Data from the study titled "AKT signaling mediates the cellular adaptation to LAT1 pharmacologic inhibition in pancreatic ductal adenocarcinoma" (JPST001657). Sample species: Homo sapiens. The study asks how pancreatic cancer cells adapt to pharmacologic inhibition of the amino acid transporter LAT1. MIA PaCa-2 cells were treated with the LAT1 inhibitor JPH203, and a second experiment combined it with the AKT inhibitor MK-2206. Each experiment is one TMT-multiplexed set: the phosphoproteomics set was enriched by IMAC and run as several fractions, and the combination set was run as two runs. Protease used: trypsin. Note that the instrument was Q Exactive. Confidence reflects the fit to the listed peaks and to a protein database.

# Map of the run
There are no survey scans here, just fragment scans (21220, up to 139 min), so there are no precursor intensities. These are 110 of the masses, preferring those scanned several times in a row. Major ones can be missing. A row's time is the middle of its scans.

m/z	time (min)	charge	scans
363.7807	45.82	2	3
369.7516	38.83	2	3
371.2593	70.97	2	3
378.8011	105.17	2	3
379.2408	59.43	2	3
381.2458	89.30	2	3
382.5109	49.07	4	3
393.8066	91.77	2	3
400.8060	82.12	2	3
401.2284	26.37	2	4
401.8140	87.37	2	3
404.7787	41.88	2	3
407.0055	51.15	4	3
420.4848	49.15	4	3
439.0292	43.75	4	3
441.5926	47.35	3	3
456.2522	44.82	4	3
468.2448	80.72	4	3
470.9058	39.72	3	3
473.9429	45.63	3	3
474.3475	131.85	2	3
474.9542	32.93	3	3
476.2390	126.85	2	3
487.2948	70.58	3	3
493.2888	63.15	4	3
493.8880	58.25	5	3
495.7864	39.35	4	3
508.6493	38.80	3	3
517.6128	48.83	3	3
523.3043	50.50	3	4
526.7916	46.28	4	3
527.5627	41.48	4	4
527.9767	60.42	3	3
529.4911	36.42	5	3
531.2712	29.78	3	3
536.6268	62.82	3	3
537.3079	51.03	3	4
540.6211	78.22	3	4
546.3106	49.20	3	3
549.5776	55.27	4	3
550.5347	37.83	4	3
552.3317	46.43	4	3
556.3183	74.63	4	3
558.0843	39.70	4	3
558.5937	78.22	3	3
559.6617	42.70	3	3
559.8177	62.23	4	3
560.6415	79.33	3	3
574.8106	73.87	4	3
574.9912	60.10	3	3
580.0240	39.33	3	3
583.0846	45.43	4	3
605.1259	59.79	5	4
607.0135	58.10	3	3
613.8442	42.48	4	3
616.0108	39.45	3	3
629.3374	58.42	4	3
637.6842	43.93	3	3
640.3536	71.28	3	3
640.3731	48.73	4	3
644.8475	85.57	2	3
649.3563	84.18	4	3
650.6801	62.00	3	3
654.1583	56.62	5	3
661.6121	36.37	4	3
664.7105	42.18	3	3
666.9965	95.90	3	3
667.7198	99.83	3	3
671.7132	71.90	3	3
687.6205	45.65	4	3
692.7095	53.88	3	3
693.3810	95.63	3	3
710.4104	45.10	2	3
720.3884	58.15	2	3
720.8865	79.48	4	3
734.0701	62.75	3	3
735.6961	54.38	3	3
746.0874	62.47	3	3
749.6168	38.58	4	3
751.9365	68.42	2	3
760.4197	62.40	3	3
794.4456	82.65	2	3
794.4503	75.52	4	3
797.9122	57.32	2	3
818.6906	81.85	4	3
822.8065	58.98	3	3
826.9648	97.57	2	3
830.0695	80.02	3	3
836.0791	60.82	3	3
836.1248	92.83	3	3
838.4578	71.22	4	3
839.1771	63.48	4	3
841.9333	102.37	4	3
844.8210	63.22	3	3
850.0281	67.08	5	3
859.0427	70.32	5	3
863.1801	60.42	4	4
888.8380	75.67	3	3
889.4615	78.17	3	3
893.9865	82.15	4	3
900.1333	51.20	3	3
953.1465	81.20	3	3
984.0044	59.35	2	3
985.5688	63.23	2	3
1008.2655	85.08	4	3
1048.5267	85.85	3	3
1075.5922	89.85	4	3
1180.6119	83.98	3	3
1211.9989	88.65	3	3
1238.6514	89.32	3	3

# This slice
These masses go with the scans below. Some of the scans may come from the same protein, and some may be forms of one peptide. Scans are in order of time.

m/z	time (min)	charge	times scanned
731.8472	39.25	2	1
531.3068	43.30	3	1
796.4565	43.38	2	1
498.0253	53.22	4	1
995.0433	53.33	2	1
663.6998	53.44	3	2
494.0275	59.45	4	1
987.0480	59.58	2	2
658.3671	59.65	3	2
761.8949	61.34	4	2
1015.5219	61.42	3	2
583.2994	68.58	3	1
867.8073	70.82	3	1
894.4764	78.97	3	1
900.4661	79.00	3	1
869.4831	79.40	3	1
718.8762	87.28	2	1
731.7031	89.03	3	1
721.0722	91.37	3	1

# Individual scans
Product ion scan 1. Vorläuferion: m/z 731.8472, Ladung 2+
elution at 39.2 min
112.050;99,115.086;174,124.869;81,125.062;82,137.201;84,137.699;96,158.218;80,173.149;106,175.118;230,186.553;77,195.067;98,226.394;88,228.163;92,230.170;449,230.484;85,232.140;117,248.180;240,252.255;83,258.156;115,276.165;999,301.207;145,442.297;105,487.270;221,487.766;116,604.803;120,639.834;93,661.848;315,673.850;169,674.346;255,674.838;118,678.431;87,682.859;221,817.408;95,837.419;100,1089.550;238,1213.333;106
Proposed peptide: (tmt)-AGETRFT(ph)DTR
Probability: 0.60
Next best: (tmt)-AGET(ph)RFTDTR - 0.35
Localization is not certain.
Source protein: Elongation factor 2 (EEF2, P13639)
Fragment assignments, assuming the first:
y2+: 276.165
tag ion: 230.170
b8-H3PO4+: 1089.550
y1+: 175.118
prec-H3PO4++: 682.859
b3+: 487.270
b1+: 301.207
b7-H3PO4++: 487.766
y2-H2O+: 258.156

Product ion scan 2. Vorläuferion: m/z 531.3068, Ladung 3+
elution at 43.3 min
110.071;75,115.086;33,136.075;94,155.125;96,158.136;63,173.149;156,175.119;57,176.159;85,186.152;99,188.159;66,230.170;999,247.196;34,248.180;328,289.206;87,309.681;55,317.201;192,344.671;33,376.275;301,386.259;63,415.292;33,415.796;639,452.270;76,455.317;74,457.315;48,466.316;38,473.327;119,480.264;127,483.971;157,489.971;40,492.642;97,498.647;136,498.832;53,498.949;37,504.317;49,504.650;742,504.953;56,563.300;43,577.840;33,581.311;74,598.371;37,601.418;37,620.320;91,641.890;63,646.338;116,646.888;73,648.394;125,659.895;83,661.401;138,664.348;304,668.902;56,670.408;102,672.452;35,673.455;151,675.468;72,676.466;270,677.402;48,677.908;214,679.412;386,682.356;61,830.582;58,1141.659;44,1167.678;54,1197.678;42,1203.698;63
Proposed peptide: (tmt)-SYTT(ph)PK(tmt)K(tmt)
Probability: 0.98
Source protein: Ubiquitin-ribosomal protein eS31 fusion protein (RPS27A, P62979)
Fragment assignments:
tag ion: 230.170
y3++: 415.796
b4-H3PO4+: 664.348
y1+: 376.275
b1+: 317.201
prec-H3PO4+++: 498.647
b2+: 480.264
imm(Y): 136.075
a1+: 289.206
a2+: 452.270
b3+: 581.311
y3+: 830.582
y4-H3PO4++: 457.315
b3-H2O+: 563.300

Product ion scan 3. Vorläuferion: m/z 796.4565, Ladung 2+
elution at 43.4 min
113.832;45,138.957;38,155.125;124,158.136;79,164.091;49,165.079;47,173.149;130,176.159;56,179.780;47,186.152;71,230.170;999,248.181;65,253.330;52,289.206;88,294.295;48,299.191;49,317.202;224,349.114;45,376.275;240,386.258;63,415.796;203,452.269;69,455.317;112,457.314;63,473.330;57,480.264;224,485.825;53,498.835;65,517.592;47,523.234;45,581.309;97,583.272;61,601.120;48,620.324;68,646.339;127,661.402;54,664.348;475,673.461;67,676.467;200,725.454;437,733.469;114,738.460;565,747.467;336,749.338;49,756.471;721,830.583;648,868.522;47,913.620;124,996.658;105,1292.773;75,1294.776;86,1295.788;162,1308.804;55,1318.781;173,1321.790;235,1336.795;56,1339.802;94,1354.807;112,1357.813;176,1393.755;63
The same neutral mass as scan 2, in a different charge state and at about the same time. Shared peaks include scan 2's b1+, b2+, b3+, y1+ and y3+.
Proposed peptide: (tmt)-SYTT(ph)PK(tmt)K(tmt)
Probability: 0.99
Source protein: Ubiquitin-ribosomal protein eS31 fusion protein (RPS27A, P62979)
Fragment assignments:
tag ion: 230.170
y3+: 830.583
b4-H3PO4+: 664.348
prec-H3PO4++: 747.467
y1+: 376.275
b2+: 480.264
b1+: 317.202
y4-H3PO4+: 913.620
b3+: 581.309
a1+: 289.206
a2+: 452.269
y4-H3PO4++: 457.314

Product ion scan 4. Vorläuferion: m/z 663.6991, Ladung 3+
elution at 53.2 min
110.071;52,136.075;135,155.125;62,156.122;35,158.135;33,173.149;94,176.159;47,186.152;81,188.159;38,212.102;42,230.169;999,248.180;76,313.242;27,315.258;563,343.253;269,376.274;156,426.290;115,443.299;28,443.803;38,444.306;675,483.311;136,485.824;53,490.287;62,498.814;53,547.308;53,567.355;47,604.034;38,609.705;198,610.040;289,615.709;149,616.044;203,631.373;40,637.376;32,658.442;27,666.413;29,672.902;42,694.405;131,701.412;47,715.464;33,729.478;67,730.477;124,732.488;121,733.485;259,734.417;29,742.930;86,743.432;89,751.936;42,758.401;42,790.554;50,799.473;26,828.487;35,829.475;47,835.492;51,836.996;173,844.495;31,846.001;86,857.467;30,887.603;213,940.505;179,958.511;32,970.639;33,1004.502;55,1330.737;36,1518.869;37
Proposed peptide: (tmt)-IM(ox)GPNYT(ph)PGK(tmt)K(tmt)
Probability: 0.99
Source protein: Elongation factor 2 (EEF2, P13639)
Fragment assignments:
tag ion: 230.169
y4++: 444.306
a1+: 315.258
b1+: 343.253
y4+: 887.603
y1+: 376.274
b3-CH4SO+: 483.311
imm(Y): 136.075
b5-CH4SO+: 694.405
b2-CH4SO+: 426.290
b2+: 490.287
b7-H3PO4+: 1004.502
y5-H3PO4++: 485.824
b3+: 547.308
y3+: 790.554
y6-H3PO4++: 567.355
y9-H3PO4++: 701.412
b5+: 758.401
y8-H3PO4++: 672.902
y5-H3PO4+: 970.639
b6-CH4SO+: 857.467

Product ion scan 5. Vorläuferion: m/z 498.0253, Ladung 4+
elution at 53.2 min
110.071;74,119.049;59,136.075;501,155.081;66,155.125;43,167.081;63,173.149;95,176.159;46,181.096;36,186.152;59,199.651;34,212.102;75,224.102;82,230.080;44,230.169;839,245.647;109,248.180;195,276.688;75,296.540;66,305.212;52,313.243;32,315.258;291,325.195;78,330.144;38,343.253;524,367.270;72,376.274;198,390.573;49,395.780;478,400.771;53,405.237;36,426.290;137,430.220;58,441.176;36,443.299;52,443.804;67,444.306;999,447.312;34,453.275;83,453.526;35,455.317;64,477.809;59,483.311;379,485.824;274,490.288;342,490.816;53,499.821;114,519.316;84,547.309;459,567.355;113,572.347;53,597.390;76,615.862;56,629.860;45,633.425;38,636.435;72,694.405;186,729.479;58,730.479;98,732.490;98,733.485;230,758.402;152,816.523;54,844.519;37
The same neutral mass as scan 4, in a different charge state and at about the same time. Recurring here: scan 4's b1+, b2+, b3+, b5+, y1+ and y4++.
Proposed peptide: (tmt)-IM(ox)GPNYT(ph)PGK(tmt)K(tmt)
Probability: 0.99
Source protein: Elongation factor 2 (EEF2, P13639)
Fragment assignments:
y4++: 444.306
tag ion: 230.169
b1+: 343.253
imm(Y): 136.075
y3++: 395.780
b3+: 547.309
b3-CH4SO+: 483.311
b2+: 490.288
a1+: 315.258
y5-H3PO4++: 485.824
y1+: 376.274
b5-CH4SO+: 694.405
b5+: 758.402
b2-CH4SO+: 426.290
y6-H3PO4++: 567.355
a3+: 519.316
int(PN): 212.102
y2++: 367.270
int(GP): 155.081
y4+++: 296.540

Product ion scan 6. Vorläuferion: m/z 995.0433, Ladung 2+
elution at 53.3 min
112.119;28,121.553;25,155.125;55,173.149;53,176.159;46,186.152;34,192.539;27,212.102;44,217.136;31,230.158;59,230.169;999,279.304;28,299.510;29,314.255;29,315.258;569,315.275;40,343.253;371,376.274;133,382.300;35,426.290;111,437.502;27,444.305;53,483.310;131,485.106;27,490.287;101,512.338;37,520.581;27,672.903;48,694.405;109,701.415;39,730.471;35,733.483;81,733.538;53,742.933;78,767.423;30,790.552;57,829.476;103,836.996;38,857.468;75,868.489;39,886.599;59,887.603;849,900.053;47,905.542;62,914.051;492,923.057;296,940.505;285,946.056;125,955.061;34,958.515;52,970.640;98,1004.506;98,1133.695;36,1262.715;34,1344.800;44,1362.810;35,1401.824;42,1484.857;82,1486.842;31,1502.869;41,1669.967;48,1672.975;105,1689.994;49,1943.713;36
Same neutral mass as scan 5, in a different charge state and at about the same time. Recurring here: scan 5's b1+, b2+ and y1+.
Proposed peptide: (tmt)-IM(ox)GPNYT(ph)PGK(tmt)K(tmt)
Probability: 0.99
Source protein: Elongation factor 2 (EEF2, P13639)
Fragment assignments:
tag ion: 230.169
y4+: 887.603
a1+: 315.258
b1+: 343.253
y1+: 376.274
b3-CH4SO+: 483.310
prec-H3PO4++: 946.056
b2-CH4SO+: 426.290
b5-CH4SO+: 694.405
b2+: 490.287
b7-H3PO4+: 1004.506
y5-H3PO4+: 970.640
b6-CH4SO+: 857.468
y3+: 790.552
y8-H3PO4++: 672.903
y8-H3PO4+: 1344.800
y9-H3PO4+: 1401.824
y9-H3PO4++: 701.415
int(PGK(tmt)): 512.338
y6-H3PO4+: 1133.695

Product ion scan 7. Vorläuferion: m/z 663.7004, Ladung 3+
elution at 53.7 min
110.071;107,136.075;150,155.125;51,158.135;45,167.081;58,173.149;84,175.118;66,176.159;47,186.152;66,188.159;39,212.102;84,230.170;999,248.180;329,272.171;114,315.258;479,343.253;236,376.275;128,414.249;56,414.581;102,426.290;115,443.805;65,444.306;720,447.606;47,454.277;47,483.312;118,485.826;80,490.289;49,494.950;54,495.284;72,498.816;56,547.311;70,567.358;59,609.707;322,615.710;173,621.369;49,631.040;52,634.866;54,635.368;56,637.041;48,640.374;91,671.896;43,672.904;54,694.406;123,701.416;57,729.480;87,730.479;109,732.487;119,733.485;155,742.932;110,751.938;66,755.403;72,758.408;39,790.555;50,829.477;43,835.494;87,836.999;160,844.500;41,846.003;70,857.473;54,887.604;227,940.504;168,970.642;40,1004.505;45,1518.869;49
The same precursor as scan 4. Recurring here: scan 4's b1+, b2+, b3+, b5+, y1+, y3+, y4+ and y4++.
Proposed peptide: (tmt)-IM(ox)GPNYT(ph)PGK(tmt)K(tmt)
Probability: 0.99
Source protein: Elongation factor 2 (EEF2, P13639)
Fragment assignments:
tag ion: 230.170
y4++: 444.306
a1+: 315.258
b1+: 343.253
y4+: 887.604
imm(Y): 136.075
y1+: 376.275
b5-CH4SO+: 694.406
b3-CH4SO+: 483.312
b2-CH4SO+: 426.290
y5-H3PO4++: 485.826
b3+: 547.311
y6-H3PO4++: 567.358
y9-H3PO4++: 701.416
y8-H3PO4++: 672.904
b6-CH4SO+: 857.473
prec-H3PO4+++: 631.040
y3+: 790.555
b2+: 490.289
b7-H3PO4+: 1004.505
y5-H3PO4+: 970.642
b5+: 758.408

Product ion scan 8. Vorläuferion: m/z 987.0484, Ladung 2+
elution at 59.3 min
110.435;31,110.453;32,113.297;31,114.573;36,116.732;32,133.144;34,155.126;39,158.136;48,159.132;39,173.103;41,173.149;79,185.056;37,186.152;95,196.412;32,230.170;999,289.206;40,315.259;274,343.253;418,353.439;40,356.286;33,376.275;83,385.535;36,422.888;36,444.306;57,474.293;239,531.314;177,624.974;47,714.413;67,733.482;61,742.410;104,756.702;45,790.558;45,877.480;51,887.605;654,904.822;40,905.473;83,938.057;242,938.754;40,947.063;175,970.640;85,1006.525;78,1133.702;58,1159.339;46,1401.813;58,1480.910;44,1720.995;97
Compared with scan 6, the neutral mass is about 15.99 Da lighter. Shared peaks include that scan's b1+, y1+, y3+ and y4+. Shifted by that mass: scan 6's b2+ to 474.293.
Proposed peptide: (tmt)-IMGPNYT(ph)PGK(tmt)K(tmt)
Probability: 0.99
Source protein: Elongation factor 2 (EEF2, P13639)
Fragment assignments:
tag ion: 230.170
y4+: 887.605
b1+: 343.253
a1+: 315.259
prec-H3PO4++: 938.057
b2+: 474.293
b3+: 531.314
b5+: 742.410
y5-H3PO4+: 970.640
b6+: 905.473
y1+: 376.275
a5+: 714.413
y9-H3PO4+: 1401.813
y6-H3PO4+: 1133.702
a6+: 877.480
y3+: 790.558

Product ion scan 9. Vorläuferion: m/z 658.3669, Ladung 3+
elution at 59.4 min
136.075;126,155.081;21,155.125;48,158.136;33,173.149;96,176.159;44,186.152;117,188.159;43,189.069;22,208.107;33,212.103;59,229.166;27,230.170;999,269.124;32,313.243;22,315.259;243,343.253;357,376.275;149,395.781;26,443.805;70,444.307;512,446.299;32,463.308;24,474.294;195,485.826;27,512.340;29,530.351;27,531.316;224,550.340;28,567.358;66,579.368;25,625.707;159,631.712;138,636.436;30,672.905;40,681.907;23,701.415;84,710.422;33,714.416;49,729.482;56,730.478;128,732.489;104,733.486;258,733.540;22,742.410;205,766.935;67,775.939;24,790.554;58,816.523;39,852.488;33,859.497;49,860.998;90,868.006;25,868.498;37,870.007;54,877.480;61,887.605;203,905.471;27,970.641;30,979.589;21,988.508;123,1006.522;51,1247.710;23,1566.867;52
Same neutral mass as scan 8, at another charge and at about the same time. Recurring here: scan 8's b1+, b2+, b3+, b5+, b6+, y1+, y3+ and y4+.
Proposed peptide: (tmt)-IMGPNYT(ph)PGK(tmt)K(tmt)
Probability: 0.99
Source protein: Elongation factor 2 (EEF2, P13639)
Fragment assignments:
tag ion: 230.170
y4++: 444.307
b1+: 343.253
a1+: 315.259
b3+: 531.316
b5+: 742.410
y4+: 887.605
b2+: 474.294
prec-H3PO4+++: 625.707
y1+: 376.275
imm(Y): 136.075
b7-H3PO4+: 988.508
y9-H3PO4++: 701.415
y10-H3PO4++: 766.935
y6-H3PO4++: 567.358
a6+: 877.480
int(PN): 212.103
y3+: 790.554
a5+: 714.416
y8-H3PO4++: 672.905
a2+: 446.299
int(GPN): 269.124
y5-H3PO4+: 970.641
int(PGK(tmt)): 512.340
b6+: 905.471
y5-H3PO4++: 485.826
y3++: 395.781
int(MG): 189.069
int(GP): 155.081

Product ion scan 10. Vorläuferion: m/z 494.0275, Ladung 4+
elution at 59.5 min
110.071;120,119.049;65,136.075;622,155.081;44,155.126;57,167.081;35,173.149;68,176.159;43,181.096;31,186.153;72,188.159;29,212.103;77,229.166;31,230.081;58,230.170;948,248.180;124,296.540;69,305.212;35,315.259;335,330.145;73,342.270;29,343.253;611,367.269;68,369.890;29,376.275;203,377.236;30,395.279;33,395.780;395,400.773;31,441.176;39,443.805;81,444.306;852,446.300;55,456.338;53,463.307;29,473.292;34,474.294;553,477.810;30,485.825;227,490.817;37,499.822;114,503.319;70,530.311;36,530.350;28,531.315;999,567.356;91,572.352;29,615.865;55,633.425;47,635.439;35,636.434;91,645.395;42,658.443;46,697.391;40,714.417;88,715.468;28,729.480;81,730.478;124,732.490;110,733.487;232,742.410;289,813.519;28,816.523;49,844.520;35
The same neutral mass as scan 8, at another charge and at about the same time. The peaks in common include that scan's b1+, b2+, b3+, b5+ and y1+.
Proposed peptide: (tmt)-IMGPNYT(ph)PGK(tmt)K(tmt)
Probability: 0.99
Source protein: Elongation factor 2 (EEF2, P13639)
Fragment assignments:
b3+: 531.315
tag ion: 230.170
y4++: 444.306
imm(Y): 136.075
b1+: 343.253
b2+: 474.294
y3++: 395.780
a1+: 315.259
b5+: 742.410
y5-H3PO4++: 485.825
y1+: 376.275
y6-H3PO4++: 567.356
a5+: 714.417
int(PN): 212.103
a3+: 503.319
y4+++: 296.540
y2++: 367.269
a2+: 446.300
int(GP): 155.081

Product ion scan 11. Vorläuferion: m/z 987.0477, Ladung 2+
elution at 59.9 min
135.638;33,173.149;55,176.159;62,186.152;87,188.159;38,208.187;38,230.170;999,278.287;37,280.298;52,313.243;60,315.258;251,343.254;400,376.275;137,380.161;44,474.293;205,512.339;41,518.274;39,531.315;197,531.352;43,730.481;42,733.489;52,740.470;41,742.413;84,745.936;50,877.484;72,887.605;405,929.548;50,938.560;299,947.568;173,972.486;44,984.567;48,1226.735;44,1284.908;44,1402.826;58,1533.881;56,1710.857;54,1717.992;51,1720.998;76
Same neutral mass as scan 10, at another charge and at about the same time. The peaks in common include that scan's b1+, b2+, b3+, b5+ and y1+.
Proposed peptide: (tmt)-IMGPNYT(ph)PGK(tmt)K(tmt)
Probability: 0.85
Next best: (tmt)-IMGPNY(ph)TPGK(tmt)K(tmt) - 0.10
Localization is not certain.
Source protein: Elongation factor 2 (EEF2, P13639)
Fragment assignments, assuming the first:
tag ion: 230.170
y4+: 887.605
b1+: 343.254
a1+: 315.258
b2+: 474.293
b3+: 531.315
y1+: 376.275
b5+: 742.413
int(PGK(tmt)): 512.339

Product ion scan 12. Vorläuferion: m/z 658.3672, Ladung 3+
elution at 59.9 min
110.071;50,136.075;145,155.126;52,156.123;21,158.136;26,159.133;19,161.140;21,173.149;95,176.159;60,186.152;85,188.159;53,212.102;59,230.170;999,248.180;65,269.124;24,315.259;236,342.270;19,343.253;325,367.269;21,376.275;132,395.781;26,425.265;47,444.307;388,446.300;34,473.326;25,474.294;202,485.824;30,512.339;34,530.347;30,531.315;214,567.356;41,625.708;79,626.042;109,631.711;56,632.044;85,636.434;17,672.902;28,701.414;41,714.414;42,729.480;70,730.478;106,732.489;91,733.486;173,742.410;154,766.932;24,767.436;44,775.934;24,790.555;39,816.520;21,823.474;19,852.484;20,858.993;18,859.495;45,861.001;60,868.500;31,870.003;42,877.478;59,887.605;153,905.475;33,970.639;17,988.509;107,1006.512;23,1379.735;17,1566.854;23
Same precursor as scan 9. The peaks in common include that scan's b3+, b5+, b6+, y1+, y3+, y3++, y4+ and y4++.
Proposed peptide: (tmt)-IMGPNYT(ph)PGK(tmt)K(tmt)
Probability: 0.99
Source protein: Elongation factor 2 (EEF2, P13639)
Fragment assignments:
tag ion: 230.170
y4++: 444.307
b1+: 343.253
a1+: 315.259
b3+: 531.315
b2+: 474.294
b5+: 742.410
y4+: 887.605
imm(Y): 136.075
y1+: 376.275
prec-H3PO4+++ isotope: 626.042
b7-H3PO4+: 988.509
prec-H3PO4+++: 625.708
int(PN): 212.102
a6+: 877.478
y10-H3PO4++ isotope: 767.436
a5+: 714.414
y9-H3PO4++: 701.414
y6-H3PO4++: 567.356
y3+: 790.555
a2+: 446.300
int(PGK(tmt)): 512.339
b6+: 905.475
y5-H3PO4++: 485.824
y8-H3PO4++: 672.902
y3++: 395.781
int(GPN): 269.124
y10-H3PO4++: 766.932
y2++: 367.269
y5-H3PO4+: 970.639

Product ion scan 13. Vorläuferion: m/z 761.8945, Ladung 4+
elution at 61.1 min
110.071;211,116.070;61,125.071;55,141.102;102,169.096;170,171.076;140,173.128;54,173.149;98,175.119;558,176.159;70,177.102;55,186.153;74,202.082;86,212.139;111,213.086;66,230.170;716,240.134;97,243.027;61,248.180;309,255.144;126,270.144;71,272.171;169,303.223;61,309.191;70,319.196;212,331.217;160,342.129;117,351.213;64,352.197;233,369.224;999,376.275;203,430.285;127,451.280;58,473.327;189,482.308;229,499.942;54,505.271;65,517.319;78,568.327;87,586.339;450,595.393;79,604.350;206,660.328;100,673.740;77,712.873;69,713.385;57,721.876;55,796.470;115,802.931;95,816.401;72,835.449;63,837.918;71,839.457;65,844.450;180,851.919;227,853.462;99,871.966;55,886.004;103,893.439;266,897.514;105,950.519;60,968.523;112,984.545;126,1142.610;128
Proposed peptide: (tmt)-TVSSPPTS(ph)PRPGSAATVSASTSNIIPPR
Probability: 0.65
Next best: (tmt)-TVSSPPT(ph)SPRPGSAATVSASTSNIIPPR - 0.20; (tmt)-TVSS(ph)PPTSPRPGSAATVSASTSNIIPPR - 0.05
Localization is not certain.
Source protein: Signal recognition particle subunit SRP72 (SRP72, O76094)
Fragment assignments, assuming the first:
y3+: 369.224
tag ion: 230.170
y1+: 175.119
b4-H2O+: 586.339
b16-H2O++: 893.439
y3-NH3+: 352.197
y4+: 482.308
b15++: 851.919
b4+: 604.350
y2+: 272.171
b1+: 331.217
y11+: 1142.610
b2+: 430.285
y9+: 984.545
y2-NH3+: 255.144
y7+: 796.470
b8-H3PO4+: 968.523
y8+: 897.514
b10++: 660.328
b16-H3PO4++: 853.462
b15-H3PO4++: 802.931
int(SN): 202.082
y5+: 595.393
b3+: 517.319
b14++: 816.401
y3-H2O+: 351.213
a1+: 303.223

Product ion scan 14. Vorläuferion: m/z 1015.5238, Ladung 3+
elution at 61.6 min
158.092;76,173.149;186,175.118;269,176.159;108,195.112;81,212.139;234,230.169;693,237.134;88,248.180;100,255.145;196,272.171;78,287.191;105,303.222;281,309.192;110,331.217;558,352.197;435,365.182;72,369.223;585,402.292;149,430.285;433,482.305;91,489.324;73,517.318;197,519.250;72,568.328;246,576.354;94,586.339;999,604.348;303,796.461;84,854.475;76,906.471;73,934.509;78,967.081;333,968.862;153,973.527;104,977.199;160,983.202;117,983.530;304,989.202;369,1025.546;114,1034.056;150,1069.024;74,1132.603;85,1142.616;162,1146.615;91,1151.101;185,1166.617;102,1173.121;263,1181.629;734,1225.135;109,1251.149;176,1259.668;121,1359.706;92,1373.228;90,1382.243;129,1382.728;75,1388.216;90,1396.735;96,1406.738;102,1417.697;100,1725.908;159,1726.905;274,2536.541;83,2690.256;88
Proposed peptide: (tmt)-TVSS(ph)PPTSPRPGSAATVSASTSNIIPPR
Probability: 0.45
Next best: (tmt)-TVSSPPTS(ph)PRPGSAATVSASTSNIIPPR - 0.25; (tmt)-TVSSPPT(ph)SPRPGSAATVSASTSNIIPPR - 0.15
Localization is not certain.
Source protein: Signal recognition particle subunit SRP72 (SRP72, O76094)
Fragment assignments, assuming the first:
b4-H3PO4+: 586.339
tag ion: 230.169
y3+: 369.223
b1+: 331.217
y3-NH3+: 352.197
b2+: 430.285
a1+: 303.222
y18+ isotope: 1726.905
y1+: 175.118
b3+: 517.318
y2-NH3+: 255.145
y11+: 1142.616
y18+: 1725.908
a2+: 402.292
b20-H3PO4++: 1025.546
y14-NH3+: 1396.735
y4+: 482.305
y23++: 1132.603
y7+: 796.461
int(PP): 195.112
y2+: 272.171
y1-NH3+: 158.092
a3+: 489.324

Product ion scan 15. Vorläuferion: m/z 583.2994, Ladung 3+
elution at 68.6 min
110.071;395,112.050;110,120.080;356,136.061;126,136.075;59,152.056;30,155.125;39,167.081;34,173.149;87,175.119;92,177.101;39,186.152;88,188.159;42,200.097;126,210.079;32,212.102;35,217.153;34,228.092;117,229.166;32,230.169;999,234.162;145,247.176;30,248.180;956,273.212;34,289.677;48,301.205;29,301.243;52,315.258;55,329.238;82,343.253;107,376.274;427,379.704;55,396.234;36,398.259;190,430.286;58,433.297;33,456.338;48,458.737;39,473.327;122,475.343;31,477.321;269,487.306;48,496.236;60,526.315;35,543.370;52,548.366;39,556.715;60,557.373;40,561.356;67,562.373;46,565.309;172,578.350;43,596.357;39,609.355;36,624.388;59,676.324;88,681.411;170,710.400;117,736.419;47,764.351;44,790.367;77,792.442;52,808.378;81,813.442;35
Proposed peptide: (tmt)-VS(ph)PTNMQGFTK(tmt)
Probability: 0.99
Source protein: Histone deacetylase 3 (HDAC3, O15379)
Fragment assignments:
tag ion: 230.169
y1+: 376.274
imm(F): 120.080
y2+: 477.321
b2-H3PO4+: 398.259
y4+: 681.411
b5-H3PO4+: 710.400
b4-H2O+: 676.324
b1+: 329.238
b5+: 808.378
b5-H2O+: 790.367
b2+: 496.236
y3+: 624.388
y5-NH3+: 792.442
a1+: 301.243
b4-H3PO4+: 596.357
y5-H2O++: 396.234

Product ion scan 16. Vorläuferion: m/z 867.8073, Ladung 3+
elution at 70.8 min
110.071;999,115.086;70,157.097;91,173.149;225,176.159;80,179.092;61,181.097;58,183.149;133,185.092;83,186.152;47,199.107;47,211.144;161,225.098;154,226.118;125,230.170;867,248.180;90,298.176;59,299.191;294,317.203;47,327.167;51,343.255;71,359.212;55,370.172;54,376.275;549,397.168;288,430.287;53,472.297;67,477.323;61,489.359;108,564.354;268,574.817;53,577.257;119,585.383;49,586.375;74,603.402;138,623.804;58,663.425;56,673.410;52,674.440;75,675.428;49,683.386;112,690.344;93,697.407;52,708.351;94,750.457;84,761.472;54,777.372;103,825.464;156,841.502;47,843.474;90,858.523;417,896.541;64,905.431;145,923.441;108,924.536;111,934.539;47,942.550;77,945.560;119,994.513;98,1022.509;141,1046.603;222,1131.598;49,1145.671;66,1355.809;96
Proposed peptide: (tmt)-S(ph)PTLSQVHSPLVTSPSANLK(tmt)
Probability: 0.99
Source protein: B-cell CLL/lymphoma 9-like protein (BCL9L, Q86UU0)
Fragment assignments:
imm(H): 110.071
tag ion: 230.170
y1+: 376.275
y6+: 858.523
b1+: 397.168
y8+: 1046.603
int(PL): 211.144
b6-H3PO4+: 825.464
int(HS): 225.098
b6-H2O+: 905.431
b7+: 1022.509
y3+: 603.402
int(PL-CO): 183.149
y7+: 945.560
b3-H2O+: 577.257
b7-H3PO4+: 924.536
y2+: 489.359
b6+: 923.441
b5-H2O+: 777.372
a7+: 994.513
y11+: 1355.809
b4+: 708.351
b4-H2O+: 690.344
int(SP-CO): 157.097
int(SP): 185.092
y4+: 674.440
y3-NH3+: 586.375
y9+: 1145.671
int(SPL): 298.176
b9++: 623.804
int(PT-H2O): 181.097
y5+: 761.472
int(PSAN): 370.172
b9-H3PO4++: 574.817
b5-H3PO4+: 697.407
int(PT): 199.107
y6-NH3+: 841.502

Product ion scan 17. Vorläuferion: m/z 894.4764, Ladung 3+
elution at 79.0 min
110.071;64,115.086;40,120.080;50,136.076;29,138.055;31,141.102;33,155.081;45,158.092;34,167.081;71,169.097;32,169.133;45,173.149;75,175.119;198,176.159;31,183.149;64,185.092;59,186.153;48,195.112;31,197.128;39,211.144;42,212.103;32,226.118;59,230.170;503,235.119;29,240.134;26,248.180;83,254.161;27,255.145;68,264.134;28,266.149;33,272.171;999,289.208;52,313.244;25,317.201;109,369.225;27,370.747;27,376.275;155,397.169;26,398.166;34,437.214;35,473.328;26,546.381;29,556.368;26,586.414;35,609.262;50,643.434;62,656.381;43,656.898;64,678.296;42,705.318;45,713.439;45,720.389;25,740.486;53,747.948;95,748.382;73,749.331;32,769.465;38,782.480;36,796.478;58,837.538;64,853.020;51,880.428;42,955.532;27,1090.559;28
Proposed peptide: (tmt)-SPQT(ph)PSQMVPLPSANPPGPLK(tmt)
Probability: 0.55
Next best: (tmt)-S(ph)PQTPSQMVPLPSANPPGPLK(tmt) - 0.15; (tmt)-SPQTPSQMVPLPS(ph)ANPPGPLK(tmt) - 0.10; (tmt)-SPQTPS(ph)QMVPLPSANPPGPLK(tmt) - 0.05
Localization is not certain.
Source protein: B-cell CLL/lymphoma 9-like protein (BCL9L, Q86UU0)
Fragment assignments, assuming the first:
tag ion: 230.170
y1+: 376.275
b1+: 317.201
y6+: 837.538
y4+: 643.434
y5+: 740.486
a1+: 289.208
b4-H2O+: 705.318
y3+: 586.414
y5++: 370.747

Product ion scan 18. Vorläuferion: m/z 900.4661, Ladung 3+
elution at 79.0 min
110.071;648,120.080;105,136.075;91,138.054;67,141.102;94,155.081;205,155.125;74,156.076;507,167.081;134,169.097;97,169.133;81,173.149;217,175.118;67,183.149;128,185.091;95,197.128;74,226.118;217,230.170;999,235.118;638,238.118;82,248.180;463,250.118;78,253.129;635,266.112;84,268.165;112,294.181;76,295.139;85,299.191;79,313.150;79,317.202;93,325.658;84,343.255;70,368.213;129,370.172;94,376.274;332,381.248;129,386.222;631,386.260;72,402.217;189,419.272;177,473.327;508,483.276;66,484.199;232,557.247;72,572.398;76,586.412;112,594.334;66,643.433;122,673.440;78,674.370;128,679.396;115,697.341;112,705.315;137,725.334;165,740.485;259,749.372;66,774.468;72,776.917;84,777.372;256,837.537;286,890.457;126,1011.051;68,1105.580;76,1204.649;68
Proposed peptide: (tmt)-SPQT(ph)PSQM(ox)VPLPSANPPGPLK(tmt) picked at isotope +2
Probability: 0.30
Next best: (tmt)-S(ph)PQTPSQM(ox)VPLPSANPPGPLK(tmt) picked at isotope +2 - 0.10; (tmt)-SPQTPS(ph)QM(ox)VPLPSAN(deam)PPGPLK(tmt) picked at isotope +1 - 0.05
Source protein: B-cell CLL/lymphoma 9-like protein (BCL9L, Q86UU0), if the peptide is right
Fragment assignments, assuming the first:
tag ion: 230.170
y1+: 376.274
y6+: 837.537
y5+: 740.485
y6++: 419.272
b4-H2O+: 705.315
y4+: 643.433
y3+: 586.412
b1+: 317.202
a2+: 386.260

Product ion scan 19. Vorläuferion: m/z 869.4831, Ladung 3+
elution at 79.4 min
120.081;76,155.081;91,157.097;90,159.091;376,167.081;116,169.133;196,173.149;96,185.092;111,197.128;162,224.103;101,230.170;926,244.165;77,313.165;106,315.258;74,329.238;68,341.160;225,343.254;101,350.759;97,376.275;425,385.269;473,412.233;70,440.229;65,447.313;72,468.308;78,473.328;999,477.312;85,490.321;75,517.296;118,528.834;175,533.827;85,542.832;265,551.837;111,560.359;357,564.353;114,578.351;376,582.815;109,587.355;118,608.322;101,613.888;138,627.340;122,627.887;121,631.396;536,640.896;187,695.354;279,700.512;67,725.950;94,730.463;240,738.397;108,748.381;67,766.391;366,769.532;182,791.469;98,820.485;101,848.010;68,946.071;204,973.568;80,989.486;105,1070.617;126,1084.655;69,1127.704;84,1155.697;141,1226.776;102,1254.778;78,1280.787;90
Proposed peptide: (tmt)-LK(tmt)S(ph)PSMAVPSPGWVASPK(tmt)
Probability: 0.98
Source protein: B-cell CLL/lymphoma 9-like protein (BCL9L, Q86UU0)
Fragment assignments:
y2+: 473.328
tag ion: 230.170
y4+: 631.396
b3-H3PO4++: 385.269
y1+: 376.275
b7-H3PO4++: 578.351
imm(W): 159.091
y3+: 560.359
b6-H3PO4++: 542.832
y5+: 730.463
int(PGW): 341.160
int(VP-CO): 169.133
b3-H3PO4+: 769.532
int(VP): 197.128
b7-H3PO4+: 1155.697
y8+: 1070.617
b7++: 627.340
b8-H3PO4++: 627.887
b5-H2O++: 517.296
int(PS-H2O): 167.081
int(PS): 185.092
b6-H2O++: 582.815
b1+: 343.254
b2++: 350.759
int(PG): 155.081
int(PS-CO): 157.097
b5-H3PO4++: 477.312
y7+: 973.568
a1+: 315.258
b6-H3PO4+: 1084.655
b2+: 700.512
int(PGWV): 440.229

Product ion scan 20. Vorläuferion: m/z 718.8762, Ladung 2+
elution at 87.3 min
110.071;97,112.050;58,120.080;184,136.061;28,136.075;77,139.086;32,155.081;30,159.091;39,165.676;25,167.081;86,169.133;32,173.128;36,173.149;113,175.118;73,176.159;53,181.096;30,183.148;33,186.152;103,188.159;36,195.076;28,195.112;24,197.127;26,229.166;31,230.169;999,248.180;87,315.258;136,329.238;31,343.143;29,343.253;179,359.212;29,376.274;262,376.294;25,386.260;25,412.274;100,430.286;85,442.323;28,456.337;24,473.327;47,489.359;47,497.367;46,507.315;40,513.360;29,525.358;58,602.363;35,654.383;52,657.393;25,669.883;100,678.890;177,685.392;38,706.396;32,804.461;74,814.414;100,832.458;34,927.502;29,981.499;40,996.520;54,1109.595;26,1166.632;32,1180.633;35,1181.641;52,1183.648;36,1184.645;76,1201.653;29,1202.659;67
Proposed peptide: (tmt)-LS(ph)IC(cam)FMK(tmt)
Probability: 0.99
Source protein: FYVE, RhoGEF and PH domain-containing protein 6 (FGD6, Q6ZV73)
Fragment assignments:
tag ion: 230.169
y1+: 376.274
imm(F): 120.080
b1+: 343.253
a1+: 315.258
prec-H3PO4++: 669.883
b2-H3PO4+: 412.274
y4+: 814.414
b3-H3PO4+: 525.358
y6-H3PO4+: 996.520
y3+: 654.383
y2+: 507.315
b4-H3PO4+: 685.392
b5-H3PO4+: 832.458
y5+: 927.502

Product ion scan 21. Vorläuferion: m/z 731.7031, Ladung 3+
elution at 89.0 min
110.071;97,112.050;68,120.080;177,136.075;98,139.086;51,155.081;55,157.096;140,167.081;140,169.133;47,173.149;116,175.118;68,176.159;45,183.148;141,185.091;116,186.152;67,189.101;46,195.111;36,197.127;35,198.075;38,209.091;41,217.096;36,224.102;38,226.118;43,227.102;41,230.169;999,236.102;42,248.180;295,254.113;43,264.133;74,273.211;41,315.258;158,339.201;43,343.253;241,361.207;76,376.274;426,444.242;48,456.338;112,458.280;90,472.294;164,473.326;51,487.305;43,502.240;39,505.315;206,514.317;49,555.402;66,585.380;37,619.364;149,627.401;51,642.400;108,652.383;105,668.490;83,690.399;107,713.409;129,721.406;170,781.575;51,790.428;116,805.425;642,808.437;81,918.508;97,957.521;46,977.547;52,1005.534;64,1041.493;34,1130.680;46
Proposed peptide: (tmt)-IEFADLSPSPSS(ph)FEK(tmt) picked at isotope +1
Probability: 0.90
Next best: (tmt)-IEFADLSPSPS(ph)SFEK(tmt) picked at isotope +1 - 0.05
Localization is not certain.
Source protein: FYVE, RhoGEF and PH domain-containing protein 6 (FGD6, Q6ZV73)
Fragment assignments, assuming the first:
tag ion: 230.169
b5+: 805.425
y1+: 376.274
b1+: 343.253
y2+: 505.315
imm(F): 120.080
y4-H3PO4+: 721.406
b2+: 472.294
a1+: 315.258
b3+: 619.364
int(SP-CO): 157.096
int(SP-H2O): 167.081
int(SP): 185.091
b4+: 690.399
y3+: 652.383
b6+: 918.508
y5-H3PO4+: 808.437
y4-H3PO4++: 361.207
b7+: 1005.534
a7+: 977.547
y2-H2O+: 487.305
y6++: 502.240

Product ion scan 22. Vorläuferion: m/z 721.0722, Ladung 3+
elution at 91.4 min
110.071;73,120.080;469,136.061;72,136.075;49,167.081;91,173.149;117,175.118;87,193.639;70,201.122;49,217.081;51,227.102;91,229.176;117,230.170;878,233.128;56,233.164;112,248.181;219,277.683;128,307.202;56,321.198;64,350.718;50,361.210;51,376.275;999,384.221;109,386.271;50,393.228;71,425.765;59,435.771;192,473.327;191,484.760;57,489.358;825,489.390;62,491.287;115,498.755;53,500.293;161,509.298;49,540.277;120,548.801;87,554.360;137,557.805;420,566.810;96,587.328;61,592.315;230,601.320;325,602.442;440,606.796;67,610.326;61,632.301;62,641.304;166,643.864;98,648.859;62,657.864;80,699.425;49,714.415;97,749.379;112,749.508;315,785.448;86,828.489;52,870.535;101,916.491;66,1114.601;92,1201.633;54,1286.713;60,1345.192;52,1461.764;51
Proposed peptide: (tmt)-RVS(ph)SSGLTDSLFILK(tmt)
Probability: 0.95
Source protein: DENN domain-containing protein 1B (DENND1B, Q6P3S1)
Fragment assignments:
y1+: 376.275
tag ion: 230.170
y2+: 489.358
imm(F): 120.080
y3+: 602.442
b9-H3PO4++: 557.805
b10-H3PO4++: 601.320
y4+: 749.508
b10-H2O++: 641.304
b8-H3PO4++: 500.293
b3-H3PO4+: 554.360
b3-H3PO4++: 277.683
b8-H2O++: 540.277
b9-H3PO4+: 1114.601
b6-H3PO4+: 785.448
b11-H3PO4++: 657.864
b6-H3PO4++: 393.228
b1++: 193.639
b9++: 606.796
b4-H3PO4++: 321.198
b10-H3PO4+: 1201.633
b7++: 498.755
int(TD): 217.081
b1+: 386.271
int(SL): 201.122

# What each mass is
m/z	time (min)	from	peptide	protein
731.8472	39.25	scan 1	(tmt)-AGETRFT(ph)DTR (site uncertain)	EEF2
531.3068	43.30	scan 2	(tmt)-SYTT(ph)PK(tmt)K(tmt)	RPS27A
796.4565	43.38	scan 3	(tmt)-SYTT(ph)PK(tmt)K(tmt)	RPS27A
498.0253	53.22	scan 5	(tmt)-IM(ox)GPNYT(ph)PGK(tmt)K(tmt)	EEF2
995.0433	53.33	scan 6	(tmt)-IM(ox)GPNYT(ph)PGK(tmt)K(tmt)	EEF2
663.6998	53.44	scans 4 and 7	(tmt)-IM(ox)GPNYT(ph)PGK(tmt)K(tmt)	EEF2
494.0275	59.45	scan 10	(tmt)-IMGPNYT(ph)PGK(tmt)K(tmt)	EEF2
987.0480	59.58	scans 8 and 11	(tmt)-IMGPNYT(ph)PGK(tmt)K(tmt)	EEF2
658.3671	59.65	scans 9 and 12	(tmt)-IMGPNYT(ph)PGK(tmt)K(tmt)	EEF2
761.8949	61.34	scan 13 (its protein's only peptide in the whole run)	(tmt)-TVSSPPTS(ph)PRPGSAATVSASTSNIIPPR (site uncertain)	SRP72 (rests on one peptide)
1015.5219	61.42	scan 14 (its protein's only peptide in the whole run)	(tmt)-TVSS(ph)PPTSPRPGSAATVSASTSNIIPPR (site uncertain)	SRP72 (rests on one peptide)
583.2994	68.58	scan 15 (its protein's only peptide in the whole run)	(tmt)-VS(ph)PTNMQGFTK(tmt)	HDAC3 (rests on one peptide)
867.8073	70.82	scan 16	(tmt)-S(ph)PTLSQVHSPLVTSPSANLK(tmt)	BCL9L
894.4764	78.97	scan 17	(tmt)-SPQT(ph)PSQMVPLPSANPPGPLK(tmt) (site uncertain)	BCL9L
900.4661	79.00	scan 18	(tmt)-SPQT(ph)PSQM(ox)VPLPSANPPGPLK(tmt) picked at isotope +2 (only a guess)	BCL9L, if the peptide is right
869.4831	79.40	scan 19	(tmt)-LK(tmt)S(ph)PSMAVPSPGWVASPK(tmt)	BCL9L
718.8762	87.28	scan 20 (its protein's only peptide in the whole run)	(tmt)-LS(ph)IC(cam)FMK(tmt)	FGD6 (rests on one peptide)
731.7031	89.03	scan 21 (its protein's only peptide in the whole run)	(tmt)-IEFADLSPSPSS(ph)FEK(tmt) picked at isotope +1 (site uncertain)	FGD6 (rests on one peptide)
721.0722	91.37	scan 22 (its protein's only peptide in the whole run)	(tmt)-RVS(ph)SSGLTDSLFILK(tmt)	DENND1B (rests on one peptide)

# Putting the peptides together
- Scans 1, 4, 5, 6, 7, 8, 9, 10, 11 and 12: 2 peptides of Elongation factor 2 (EEF2, P13639). These scans cover residues 51-60 and 429-439 of its 858 residues.
- Scans 16, 17 and 19: 3 peptides of B-cell CLL/lymphoma 9-like protein (BCL9L, Q86UU0). These scans cover residues 934-974 and 995-1012 of its 1499 residues. Scan 18 may belong here too.
- Scans 20 and 21: 2 peptides of FYVE, RhoGEF and PH domain-containing protein 6 (FGD6, Q6ZV73). These scans cover residues 220-234 and 635-641 of its 1430 residues.